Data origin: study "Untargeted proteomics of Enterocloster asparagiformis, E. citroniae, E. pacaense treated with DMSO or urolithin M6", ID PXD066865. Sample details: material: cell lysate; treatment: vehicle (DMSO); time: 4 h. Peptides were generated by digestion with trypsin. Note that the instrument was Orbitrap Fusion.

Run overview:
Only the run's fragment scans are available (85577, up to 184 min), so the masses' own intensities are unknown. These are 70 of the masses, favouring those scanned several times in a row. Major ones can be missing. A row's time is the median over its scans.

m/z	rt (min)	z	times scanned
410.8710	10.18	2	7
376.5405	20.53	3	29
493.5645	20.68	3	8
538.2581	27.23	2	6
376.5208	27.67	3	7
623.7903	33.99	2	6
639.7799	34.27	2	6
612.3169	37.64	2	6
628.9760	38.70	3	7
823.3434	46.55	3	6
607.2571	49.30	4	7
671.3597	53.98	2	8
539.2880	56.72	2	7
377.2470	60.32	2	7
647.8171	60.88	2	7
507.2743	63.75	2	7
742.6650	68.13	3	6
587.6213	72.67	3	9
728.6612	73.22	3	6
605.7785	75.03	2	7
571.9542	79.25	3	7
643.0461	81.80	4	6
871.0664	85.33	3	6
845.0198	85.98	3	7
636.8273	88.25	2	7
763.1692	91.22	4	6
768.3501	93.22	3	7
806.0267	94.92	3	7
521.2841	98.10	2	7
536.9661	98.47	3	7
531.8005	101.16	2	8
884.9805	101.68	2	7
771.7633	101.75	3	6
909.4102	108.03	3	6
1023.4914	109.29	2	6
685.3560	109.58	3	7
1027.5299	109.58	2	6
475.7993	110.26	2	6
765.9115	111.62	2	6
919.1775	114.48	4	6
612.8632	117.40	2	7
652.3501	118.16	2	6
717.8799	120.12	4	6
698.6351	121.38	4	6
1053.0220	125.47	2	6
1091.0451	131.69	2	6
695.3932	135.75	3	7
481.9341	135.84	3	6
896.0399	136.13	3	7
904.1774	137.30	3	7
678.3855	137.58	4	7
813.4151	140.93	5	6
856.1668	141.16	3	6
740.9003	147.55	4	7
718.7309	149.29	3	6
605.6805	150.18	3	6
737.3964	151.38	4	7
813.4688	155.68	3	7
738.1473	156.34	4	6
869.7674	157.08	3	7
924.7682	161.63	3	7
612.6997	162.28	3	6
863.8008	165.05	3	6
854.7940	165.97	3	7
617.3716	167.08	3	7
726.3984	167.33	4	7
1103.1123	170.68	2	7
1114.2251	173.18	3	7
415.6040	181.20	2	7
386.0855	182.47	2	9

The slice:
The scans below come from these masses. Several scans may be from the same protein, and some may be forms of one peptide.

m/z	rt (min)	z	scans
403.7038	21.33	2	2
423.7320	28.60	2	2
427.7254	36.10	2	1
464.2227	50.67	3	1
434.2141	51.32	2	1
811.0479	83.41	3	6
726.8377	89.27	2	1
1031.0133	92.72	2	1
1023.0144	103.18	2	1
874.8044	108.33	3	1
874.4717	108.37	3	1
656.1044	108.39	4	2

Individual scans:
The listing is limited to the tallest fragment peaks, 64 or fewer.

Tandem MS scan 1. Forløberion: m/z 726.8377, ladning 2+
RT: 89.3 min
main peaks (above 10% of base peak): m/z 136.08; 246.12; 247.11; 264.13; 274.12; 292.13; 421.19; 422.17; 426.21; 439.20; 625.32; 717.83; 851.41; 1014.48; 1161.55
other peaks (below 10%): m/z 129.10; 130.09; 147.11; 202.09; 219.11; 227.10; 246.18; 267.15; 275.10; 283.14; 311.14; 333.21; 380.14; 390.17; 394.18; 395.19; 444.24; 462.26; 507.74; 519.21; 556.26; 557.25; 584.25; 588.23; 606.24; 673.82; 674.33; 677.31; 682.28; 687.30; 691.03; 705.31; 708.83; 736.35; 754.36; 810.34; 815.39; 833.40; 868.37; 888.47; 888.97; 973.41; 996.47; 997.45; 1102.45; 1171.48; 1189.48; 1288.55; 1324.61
What each peak is: y1 +K 147.11, y2 +V 246.18, y3 +S 333.21, y4 +E 462.26, y5 +Y 625.32, y6 +E 754.36, y7 +P 851.41, y7++ 426.21, y8 +Y 1014.48, y8++ 507.74, y9 +F 1161.55, y10 +Y 1324.61, b2 +QY 292.13, b3 +F 439.20, y1-H2O 129.10, y1-NH3 130.09, y4-H2O 444.24, y6-H2O 736.35, y7-H2O 833.40, y8-H2O 996.47, y8-NH3 997.45, b2-H2O 274.12, b2-NH3 275.10, b3-H2O 421.19, b3-NH3 422.17, b4-H2O 584.25, b6-H2O 810.34, b7-H2O 973.41, b8-H2O 1102.45, b9-H2O 1189.48, b10-H2O 1288.55, a2 264.13, p-H2O++ 717.83, internal PE 227.10, internal YF-CO 283.14, internal YF 311.14, internal YES 380.14, internal YPE 390.17, internal PEYE 519.21, internal PEYES 606.24, internal PEYESV 705.31, Y immonium 136.08
Sequences that fit: {"QYFYPEYESVK": "confident"}
From: Putative TIGR00299 family protein (CLOSTASPAR_05203, C0D7F6, [Clostridium] asparagiforme)

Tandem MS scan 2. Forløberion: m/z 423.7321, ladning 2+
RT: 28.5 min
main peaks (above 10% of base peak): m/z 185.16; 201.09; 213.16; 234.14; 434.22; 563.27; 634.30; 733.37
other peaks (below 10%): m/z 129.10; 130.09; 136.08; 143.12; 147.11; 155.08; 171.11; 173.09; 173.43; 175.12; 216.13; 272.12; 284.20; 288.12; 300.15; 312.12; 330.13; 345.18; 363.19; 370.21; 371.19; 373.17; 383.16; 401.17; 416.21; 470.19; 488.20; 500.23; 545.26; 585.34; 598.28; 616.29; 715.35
What each peak is: y1 +K 147.11, y2 +S 234.14, y3 +E 363.19, y4 +A 434.22, y5 +E 563.27, y6 +A 634.30, y7 +V 733.37, b2 +IV 213.16, b3 +A 284.20, y1-H2O 129.10, y1-NH3 130.09, y2-H2O 216.13, y3-H2O 345.18, y4-H2O 416.21, y5-H2O 545.26, y6-H2O 616.29, y7-H2O 715.35, a2 185.16, internal VA-CO 143.12, internal VA 171.11, internal AE-CO 173.09, internal AE 201.09, internal AEA 272.12, internal AES 288.12, internal VAE 300.15, internal EAE-H2O 312.12, internal EAE 330.13, internal VAEA 371.19, internal AEAE 401.17
Sequences that fit: {"IVAEAESK": "confident"}
From: Putative TIGR00299 family protein (CLOSTASPAR_05203, C0D7F6, [Clostridium] asparagiforme)

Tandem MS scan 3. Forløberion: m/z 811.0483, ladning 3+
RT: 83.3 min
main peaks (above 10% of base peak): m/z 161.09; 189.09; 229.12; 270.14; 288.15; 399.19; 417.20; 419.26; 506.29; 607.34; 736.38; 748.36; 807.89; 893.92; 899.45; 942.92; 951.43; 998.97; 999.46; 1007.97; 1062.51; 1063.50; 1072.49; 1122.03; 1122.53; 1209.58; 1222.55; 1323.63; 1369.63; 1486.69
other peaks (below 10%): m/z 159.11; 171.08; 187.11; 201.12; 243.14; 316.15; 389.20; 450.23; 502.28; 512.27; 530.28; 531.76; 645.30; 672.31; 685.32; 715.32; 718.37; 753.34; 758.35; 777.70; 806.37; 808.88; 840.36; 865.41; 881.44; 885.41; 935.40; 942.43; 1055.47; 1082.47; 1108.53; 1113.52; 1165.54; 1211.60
What each peak is: no ion series assigned
Sequences that fit: not identified

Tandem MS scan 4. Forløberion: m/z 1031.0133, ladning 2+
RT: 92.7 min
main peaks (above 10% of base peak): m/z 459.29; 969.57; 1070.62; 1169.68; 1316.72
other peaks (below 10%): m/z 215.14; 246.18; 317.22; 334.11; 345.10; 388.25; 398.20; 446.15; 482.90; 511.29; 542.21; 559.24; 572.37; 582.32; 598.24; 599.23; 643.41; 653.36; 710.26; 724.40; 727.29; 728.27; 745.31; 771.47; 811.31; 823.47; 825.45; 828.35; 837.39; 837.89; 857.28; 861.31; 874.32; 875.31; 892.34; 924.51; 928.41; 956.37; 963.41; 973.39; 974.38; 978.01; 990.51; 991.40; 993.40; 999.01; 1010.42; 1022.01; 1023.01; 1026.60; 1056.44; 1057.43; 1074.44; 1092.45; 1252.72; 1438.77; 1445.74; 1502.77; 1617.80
What each peak is: y2 +VK 246.18, y3 +A 317.22, y4 +A 388.25, y5 +A 459.29, y6 +I 572.37, y7 +A 643.41, y9 +GA 771.47, y11 +PT 969.57, y12 +T 1070.62, y13 +V 1169.68, y14 +M[+15.9949] 1316.72, y16 +GE 1502.77, y17 +D 1617.80, b2 +LT 215.14, b5 +DND 559.24, b7 +GE 745.31, b8 +M[+15.9949] 892.34, b9 +V 991.40, b10 +T 1092.45, y14-CH4SO 1252.72, b5-NH3 542.21, b6-H2O 598.24, b6-NH3 599.23, b7-H2O 727.29, b7-NH3 728.27, b8-H2O 874.32, b8-NH3 875.31, b9-H2O 973.39, b9-NH3 974.38, b10-H2O 1074.44, a9 963.41, p-CH4SO++ 999.01, p-H2O++ 1022.01, internal GEM[+15.9949] 334.11, internal DND 345.10, internal TDND 446.15, internal PTGAAI 511.29
Sequences that fit: {"LTDNDGEM[+15.9949]VTPTGAAIAAAVK": "confident"}
From: Putative TIGR00299 family protein (CLOSTASPAR_05203, C0D7F6, [Clostridium] asparagiforme)

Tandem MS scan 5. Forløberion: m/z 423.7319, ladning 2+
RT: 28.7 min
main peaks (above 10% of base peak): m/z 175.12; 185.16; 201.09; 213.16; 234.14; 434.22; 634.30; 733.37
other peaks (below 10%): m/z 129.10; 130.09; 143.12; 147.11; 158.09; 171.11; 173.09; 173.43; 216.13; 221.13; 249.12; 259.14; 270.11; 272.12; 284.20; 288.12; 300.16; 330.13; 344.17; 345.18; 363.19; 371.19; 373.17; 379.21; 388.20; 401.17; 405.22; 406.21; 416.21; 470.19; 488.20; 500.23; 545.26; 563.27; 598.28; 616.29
Same precursor as scan 2 and at about the same time. Recurring here: scan 2's b3, y1, y2, y3, y4, y5, y6 and y7.
What each peak is: y1 +K 147.11, y2 +S 234.14, y3 +E 363.19, y4 +A 434.22, y5 +E 563.27, y6 +A 634.30, y7 +V 733.37, b2 +IV 213.16, b3 +A 284.20, y1-H2O 129.10, y1-NH3 130.09, y2-H2O 216.13, y3-H2O 345.18, y4-H2O 416.21, y5-H2O 545.26, y6-H2O 616.29, a2 185.16, internal VA-CO 143.12, internal VA 171.11, internal AE-CO 173.09, internal AE 201.09, internal AES-H2O 270.11, internal AEA 272.12, internal AES 288.12, internal VAE 300.16, internal EAE 330.13, internal VAEA 371.19, internal AEAE 401.17
Sequences that fit: {"IVAEAESK": "confident"}
From: Putative TIGR00299 family protein (CLOSTASPAR_05203, C0D7F6, [Clostridium] asparagiforme)

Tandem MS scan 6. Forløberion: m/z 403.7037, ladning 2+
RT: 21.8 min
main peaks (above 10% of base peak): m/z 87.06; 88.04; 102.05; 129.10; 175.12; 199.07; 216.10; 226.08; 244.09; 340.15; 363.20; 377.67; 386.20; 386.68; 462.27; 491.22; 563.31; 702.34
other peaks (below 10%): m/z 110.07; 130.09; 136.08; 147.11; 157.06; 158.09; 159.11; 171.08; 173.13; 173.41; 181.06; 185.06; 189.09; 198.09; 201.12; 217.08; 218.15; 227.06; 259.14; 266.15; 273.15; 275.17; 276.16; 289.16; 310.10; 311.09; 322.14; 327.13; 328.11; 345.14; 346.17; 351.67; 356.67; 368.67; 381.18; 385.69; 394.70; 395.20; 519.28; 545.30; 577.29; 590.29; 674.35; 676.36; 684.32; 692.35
What each peak is: y1 +R 175.12, y2 +T 276.16, y3 +S 363.20, y4 +V 462.27, y5 +T 563.31, y6 +E 692.35, b2 +NE 244.09, b3 +T 345.14, y1-NH3 158.09, y2-NH3 259.14, y3-NH3 346.17, y5-H2O 545.30, y5-H2O++ 273.15, y6-H2O 674.35, b2-H2O 226.08, b2-NH3 227.06, b3-H2O 327.13, b3-NH3 328.11, a1 87.06, a2 216.10, p-H2O++ 394.70, internal ST-H2O 171.08, internal TV-CO 173.13, internal ST 189.09, internal TV 201.12, E immonium 102.05
Sequences that fit: {"NETVSTR": "confident"}
From: Putative TIGR00299 family protein (CLOSTASPAR_05203, C0D7F6, [Clostridium] asparagiforme)

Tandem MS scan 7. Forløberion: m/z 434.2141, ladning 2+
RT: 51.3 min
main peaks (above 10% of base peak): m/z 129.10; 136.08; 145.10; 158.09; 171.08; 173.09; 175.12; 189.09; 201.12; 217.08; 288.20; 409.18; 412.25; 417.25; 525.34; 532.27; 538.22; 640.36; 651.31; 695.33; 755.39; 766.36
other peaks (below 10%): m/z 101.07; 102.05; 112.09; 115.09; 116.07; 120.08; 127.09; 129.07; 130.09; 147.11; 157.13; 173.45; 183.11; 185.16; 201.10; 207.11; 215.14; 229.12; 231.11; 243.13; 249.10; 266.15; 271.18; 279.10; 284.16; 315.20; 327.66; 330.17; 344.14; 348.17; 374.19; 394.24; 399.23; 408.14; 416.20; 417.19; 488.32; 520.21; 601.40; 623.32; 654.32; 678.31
What each peak is: y1 +R 175.12, y2 +I 288.20, y3 +E 417.25, y4 +D 532.27, y5 +Y 695.33, y5++ 348.17, b2 +TA 173.09, y1-NH3 158.09, y2-NH3 271.18, y3-H2O 399.23, y5-NH3 678.31, a2 145.10, internal EI-CO 215.14, internal EI 243.13, internal YD 279.10, internal YDE 408.14, E immonium 102.05, R-NH3 immonium 112.09, Y immonium 136.08
Sequences that fit: {"TAYDEIR": "confident"}
From: Putative TIGR00299 family protein (CLOSTASPAR_05203, C0D7F6, [Clostridium] asparagiforme)
Likely also present: IDDLPPAK, 2+, precursor 434.74. Ions: y1 147.11, b2 229.12, y3 315.20, b3 344.14, y4 412.25, y5 525.34, y6 640.36, y7 755.39

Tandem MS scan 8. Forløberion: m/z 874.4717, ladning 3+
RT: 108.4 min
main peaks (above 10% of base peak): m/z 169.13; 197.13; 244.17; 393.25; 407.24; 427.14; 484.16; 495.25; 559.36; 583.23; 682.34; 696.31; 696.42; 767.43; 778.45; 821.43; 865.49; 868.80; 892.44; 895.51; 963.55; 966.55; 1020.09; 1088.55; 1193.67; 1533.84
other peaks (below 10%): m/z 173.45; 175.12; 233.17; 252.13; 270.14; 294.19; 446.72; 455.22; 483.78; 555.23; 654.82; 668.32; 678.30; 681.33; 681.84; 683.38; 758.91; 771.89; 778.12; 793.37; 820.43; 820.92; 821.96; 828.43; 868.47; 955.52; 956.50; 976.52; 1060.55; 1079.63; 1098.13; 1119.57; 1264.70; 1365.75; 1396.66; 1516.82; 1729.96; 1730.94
What each peak is: y1 +R 175.12, y5 559.36, y6 +H 696.42, y8 +QA 895.51, y9 +A 966.55, y9++ 483.78, y10 +I 1079.63, y11 +N 1193.67, y12 +A 1264.70, y13 +T 1365.75, y13++ 683.38, y15 +PA 1533.84, y15++ 767.43, y17 +PV 1729.96, y17++ 865.49, y19++ +PV 963.55, y20++ +I 1020.09, y22++ +GV 1098.13, y23+++ +H 778.12, b3 +C[+58.0055]QH 427.14, b4 +G 484.16, b5 +V 583.23, b6 +I 696.31, b7 +P 793.37, b8 +V 892.44, b8++ 446.72, b9++ +P 495.25, b10 +V 1088.55, b15++ 771.89, b16++ +I 828.43, y15-NH3 1516.82, y15-NH3++ 758.91, b6-H2O 678.30, a5 555.23, a6 668.32, a10 1060.55, p-H2O+++ 868.47, p-NH3+++ 868.80, internal PV-CO 169.13, internal PV 197.13, internal PAT-H2O 252.13, internal PAT 270.14, internal PVPV 393.25, internal HGVI 407.24, internal PATAN 455.22, y23+++ M+1 778.45
Sequences that fit: {"C[+58.0055]QHGVIPVPVPATANIAQAHGLTLR": "probable"}
From: Putative TIGR00299 family protein (CLOSTASPAR_05203, C0D7F6, [Clostridium] asparagiforme)

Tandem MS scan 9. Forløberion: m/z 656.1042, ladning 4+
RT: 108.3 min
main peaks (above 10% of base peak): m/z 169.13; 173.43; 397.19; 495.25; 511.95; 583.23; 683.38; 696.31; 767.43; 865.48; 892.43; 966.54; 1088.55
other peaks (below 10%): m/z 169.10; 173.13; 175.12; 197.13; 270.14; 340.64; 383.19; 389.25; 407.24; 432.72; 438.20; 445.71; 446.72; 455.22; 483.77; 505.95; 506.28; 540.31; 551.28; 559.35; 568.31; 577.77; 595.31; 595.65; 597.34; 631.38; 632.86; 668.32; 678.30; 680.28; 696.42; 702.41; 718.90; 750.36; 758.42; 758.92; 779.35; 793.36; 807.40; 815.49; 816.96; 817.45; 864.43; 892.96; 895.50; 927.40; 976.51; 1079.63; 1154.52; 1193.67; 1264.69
The same neutral mass as scan 8, at another charge and at about the same time. The peaks in common include scan 8's y8, y9, y9++, y10, y11, y13++, y15++ and y17++.
What each peak is: y1 +R 175.12, y3 +TL 389.25, y5 +GL 559.35, y6 +H 696.42, y8 +QA 895.50, y9 +A 966.54, y9++ 483.77, y10 +I 1079.63, y10++ 540.31, y11 +N 1193.67, y11++ 597.34, y12++ +A 632.86, y13++ +T 683.38, y14++ +A 718.90, y15++ +P 767.43, y15+++ 511.95, y16++ +V 816.96, y17++ +P 865.48, b5 583.23, b6 +I 696.31, b7 +P 793.36, b7++ 397.19, b8 +V 892.43, b8++ 446.72, b9++ +P 495.25, b10 +V 1088.55, y15-H2O++ 758.42, y15-NH3++ 758.92, b6-H2O 678.30, a6 668.32, a8 864.43, internal PA 169.10, internal PV-CO 169.13, internal PV 197.13, internal PAT 270.14, internal HGVI 407.24, internal PATAN 455.22, internal PATANI 568.31
Sequences that fit: {"C[+58.0055]QHGVIPVPVPATANIAQAHGLTLR": "probable"}
From: Putative TIGR00299 family protein (CLOSTASPAR_05203, C0D7F6, [Clostridium] asparagiforme)

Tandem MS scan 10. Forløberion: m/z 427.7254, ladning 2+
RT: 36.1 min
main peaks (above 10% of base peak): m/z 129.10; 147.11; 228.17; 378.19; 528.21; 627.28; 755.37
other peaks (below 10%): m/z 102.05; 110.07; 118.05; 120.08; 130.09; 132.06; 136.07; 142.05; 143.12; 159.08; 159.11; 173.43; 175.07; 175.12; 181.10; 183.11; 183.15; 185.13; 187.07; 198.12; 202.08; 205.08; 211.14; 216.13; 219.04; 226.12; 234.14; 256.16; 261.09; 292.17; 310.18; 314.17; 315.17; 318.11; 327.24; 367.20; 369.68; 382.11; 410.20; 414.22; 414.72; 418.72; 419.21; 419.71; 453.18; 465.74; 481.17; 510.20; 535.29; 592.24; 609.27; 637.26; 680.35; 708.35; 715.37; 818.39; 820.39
What each peak is: y1 +K 147.11, y2 +Y 310.18, y3 +G 367.20, y4 +C[+58.0055] 528.21, y5 +V 627.28, y6 +K 755.37, y6++ 378.19, b2 +VK 228.17, b3 +V 327.24, y1-H2O 129.10, y1-NH3 130.09, y2-H2O 292.17, y4-H2O 510.20, y6-NH3++ 369.68, b2-NH3 211.14, p-H2O++ 418.72, p-NH3++ 419.21, internal C[+58.0055]G 219.04, internal VC[+58.0055] 261.09, internal VC[+58.0055]G 318.11, internal C[+58.0055]GY 382.11, internal VC[+58.0055]GY 481.17, Y immonium 136.07
Sequences that fit: {"VKVC[+58.0055]GYK": "probable"}
From: Putative TIGR00299 family protein (CLOSTASPAR_05203, C0D7F6, [Clostridium] asparagiforme)

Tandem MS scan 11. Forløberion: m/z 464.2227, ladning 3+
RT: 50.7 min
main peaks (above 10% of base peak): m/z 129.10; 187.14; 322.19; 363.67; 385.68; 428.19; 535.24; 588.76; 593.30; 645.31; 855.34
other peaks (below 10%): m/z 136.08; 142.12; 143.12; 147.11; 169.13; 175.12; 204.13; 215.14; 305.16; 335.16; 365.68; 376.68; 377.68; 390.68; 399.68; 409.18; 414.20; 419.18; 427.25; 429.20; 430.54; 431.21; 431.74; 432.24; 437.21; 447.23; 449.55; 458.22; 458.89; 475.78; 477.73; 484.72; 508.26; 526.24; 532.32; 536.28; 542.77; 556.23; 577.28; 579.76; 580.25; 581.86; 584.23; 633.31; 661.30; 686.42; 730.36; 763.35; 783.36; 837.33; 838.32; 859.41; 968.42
What each peak is: y1 +R 175.12, y2 +F 322.19, y3 +D 437.21, y5 +GV 593.30, y6 +H 730.36, y6++ 365.68, y7 +E 859.41, y8++ +R 508.26, y9++ +C[+58.0055] 588.76, y10++ +I 645.31, y10+++ 430.54, b2 +TI 215.14, b5 +C[+58.0055]RE 661.30, b6++ +H 399.68, b7++ +G 428.19, b8++ +V 477.73, b9++ +D 535.24, y2-NH3 305.16, y9-H2O++ 579.76, y9-NH3++ 580.25, b6-H2O++ 390.68, b9-H2O++ 526.24, a2 187.14, a5 633.31, p-H2O+++ 458.22, internal HGVD 409.18, internal IC[+58.0055]R 431.21, internal C[+58.0055]REH 584.23
Sequences that fit: {"TIC[+58.0055]REHGVDFR": "probable"}
From: Putative TIGR00299 family protein (CLOSTASPAR_05203, C0D7F6, [Clostridium] asparagiforme)

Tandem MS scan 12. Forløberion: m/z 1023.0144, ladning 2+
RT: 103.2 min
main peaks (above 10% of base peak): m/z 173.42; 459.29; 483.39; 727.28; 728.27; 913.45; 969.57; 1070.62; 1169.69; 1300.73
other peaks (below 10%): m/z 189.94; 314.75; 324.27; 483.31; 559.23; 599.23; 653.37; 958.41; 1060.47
Compared with scan 4, this peptide measures about 16.00 Da lighter. Recurring here: scan 4's b5, y5, y11, y12 and y13. Shifted by that mass: scan 4's y14 to 1300.73.
What each peak is: y5 459.29, y11 969.57, y12 +T 1070.62, y13 +V 1169.69, y14 +M 1300.73, b5 559.23, b6-NH3 599.23, b7-NH3 728.27
Sequences that fit: {"LTDNDGEMVTPTGAAIAAAVK": "probable"}
From: Putative TIGR00299 family protein (CLOSTASPAR_05203, C0D7F6, [Clostridium] asparagiforme)

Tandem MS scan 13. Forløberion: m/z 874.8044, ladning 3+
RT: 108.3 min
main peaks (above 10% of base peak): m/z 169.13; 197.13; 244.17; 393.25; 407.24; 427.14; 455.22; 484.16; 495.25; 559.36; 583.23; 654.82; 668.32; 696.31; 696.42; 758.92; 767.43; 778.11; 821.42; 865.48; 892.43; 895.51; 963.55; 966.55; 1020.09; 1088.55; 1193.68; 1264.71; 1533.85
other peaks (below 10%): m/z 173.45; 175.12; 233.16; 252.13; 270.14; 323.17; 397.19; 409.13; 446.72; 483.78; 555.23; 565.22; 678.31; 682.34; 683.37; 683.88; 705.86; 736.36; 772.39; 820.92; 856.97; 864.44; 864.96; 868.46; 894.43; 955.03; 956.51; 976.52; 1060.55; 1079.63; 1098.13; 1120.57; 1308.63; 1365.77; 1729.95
What each peak is: y1 +R 175.12, y5 559.36, y6 +H 696.42, y8 +QA 895.51, y9 +A 966.55, y9++ 483.78, y10 +I 1079.63, y11 +N 1193.68, y12 +A 1264.71, y13 +T 1365.77, y15 +PA 1533.85, y15++ 767.43, y17 +PV 1729.95, y17++ 865.48, y19++ +PV 963.55, y20++ +I 1020.09, y22++ +GV 1098.13, y23+++ +H 778.11, b3 +C[+58.0055]QH 427.14, b4 +G 484.16, b5 +V 583.23, b6 +I 696.31, b7++ +P 397.19, b8 +V 892.43, b8++ 446.72, b9++ +P 495.25, b10 +V 1088.55, b21++ 1060.55, y15-NH3++ 758.92, y17-NH3++ 856.97, y19-NH3++ 955.03, b3-H2O 409.13, b5-H2O 565.22, b6-H2O 678.31, b14-H2O++ 705.86, a5 555.23, a6 668.32, a8 864.44, p-H2O+++ 868.46, internal PV-CO 169.13, internal PV 197.13, internal PAT-H2O 252.13, internal PAT 270.14, internal PVPV 393.25, internal HGVI 407.24, internal PATAN 455.22
Sequences that fit: {"C[+58.0055]QHGVIPVPVPATANIAQAHGLTLR isolated at M+1": "probable"}
From: Putative TIGR00299 family protein (CLOSTASPAR_05203, C0D7F6, [Clostridium] asparagiforme)

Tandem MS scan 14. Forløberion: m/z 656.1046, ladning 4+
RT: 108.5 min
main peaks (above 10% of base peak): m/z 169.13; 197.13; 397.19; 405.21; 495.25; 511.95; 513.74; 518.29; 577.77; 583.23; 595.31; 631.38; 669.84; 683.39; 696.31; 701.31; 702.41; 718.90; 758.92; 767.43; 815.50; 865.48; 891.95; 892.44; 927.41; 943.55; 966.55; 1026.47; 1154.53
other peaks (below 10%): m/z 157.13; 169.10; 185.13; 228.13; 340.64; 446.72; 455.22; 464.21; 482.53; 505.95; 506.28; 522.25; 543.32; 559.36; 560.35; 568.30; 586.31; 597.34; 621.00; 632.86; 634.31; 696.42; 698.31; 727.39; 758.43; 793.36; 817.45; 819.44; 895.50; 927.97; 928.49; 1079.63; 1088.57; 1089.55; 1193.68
The same precursor as scan 9 and at about the same time. Shared peaks include that scan's y11, y11++, y12++, y13++, y14++, y15++, y15+++ and y17++.
What each peak is: y5 559.36, y6 +H 696.42, y8 +QA 895.50, y9 +A 966.55, y10 +I 1079.63, y11 +N 1193.68, y11++ 597.34, y12++ +A 632.86, y13++ +T 683.39, y14++ +A 718.90, y15++ +P 767.43, y15+++ 511.95, y17++ +PV 865.48, b5 583.23, b6 +I 696.31, b7 +P 793.36, b7++ 397.19, b8 +V 892.44, b8++ 446.72, b9++ +P 495.25, b10 +V 1088.57, b18++ 927.97, y15-H2O++ 758.43, y15-NH3++ 758.92, b16-H2O++ 819.44, internal IA-CO 157.13, internal PA 169.10, internal PV-CO 169.13, internal IA 185.13, internal PV 197.13, internal NI 228.13
Sequences that fit: {"C[+58.0055]QHGVIPVPVPATANIAQAHGLTLR": "probable"}
From: Putative TIGR00299 family protein (CLOSTASPAR_05203, C0D7F6, [Clostridium] asparagiforme)

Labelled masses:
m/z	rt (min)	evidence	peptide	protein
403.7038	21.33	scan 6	NETVSTR	Putative TIGR00299 family protein (C0D7F6)
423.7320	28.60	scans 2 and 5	IVAEAESK	Putative TIGR00299 family protein (C0D7F6)
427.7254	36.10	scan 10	VKVC[+58.0055]GYK	Putative TIGR00299 family protein (C0D7F6)
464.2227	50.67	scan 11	TIC[+58.0055]REHGVDFR	Putative TIGR00299 family protein (C0D7F6)
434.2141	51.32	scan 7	TAYDEIR	Putative TIGR00299 family protein (C0D7F6)
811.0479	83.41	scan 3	no label	-
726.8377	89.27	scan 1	QYFYPEYESVK	Putative TIGR00299 family protein (C0D7F6)
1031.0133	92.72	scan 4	LTDNDGEM[+15.9949]VTPTGAAIAAAVK	Putative TIGR00299 family protein (C0D7F6)
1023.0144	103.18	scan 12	LTDNDGEMVTPTGAAIAAAVK	Putative TIGR00299 family protein (C0D7F6)
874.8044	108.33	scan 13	C[+58.0055]QHGVIPVPVPATANIAQAHGLTLR isolated at M+1	Putative TIGR00299 family protein (C0D7F6)
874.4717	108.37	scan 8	C[+58.0055]QHGVIPVPVPATANIAQAHGLTLR	Putative TIGR00299 family protein (C0D7F6)
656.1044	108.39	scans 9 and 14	C[+58.0055]QHGVIPVPVPATANIAQAHGLTLR	Putative TIGR00299 family protein (C0D7F6)

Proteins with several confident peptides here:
- Scans 1, 2, 4, 5, 6, 7, 8, 9, 10, 11, 12, 13 and 14: 8 peptides of Putative TIGR00299 family protein (CLOSTASPAR_05203, C0D7F6, [Clostridium] asparagiforme). These scans cover residues 11-18, 70-115, 244-250, 256-262 and 265-293 of its 300 residues.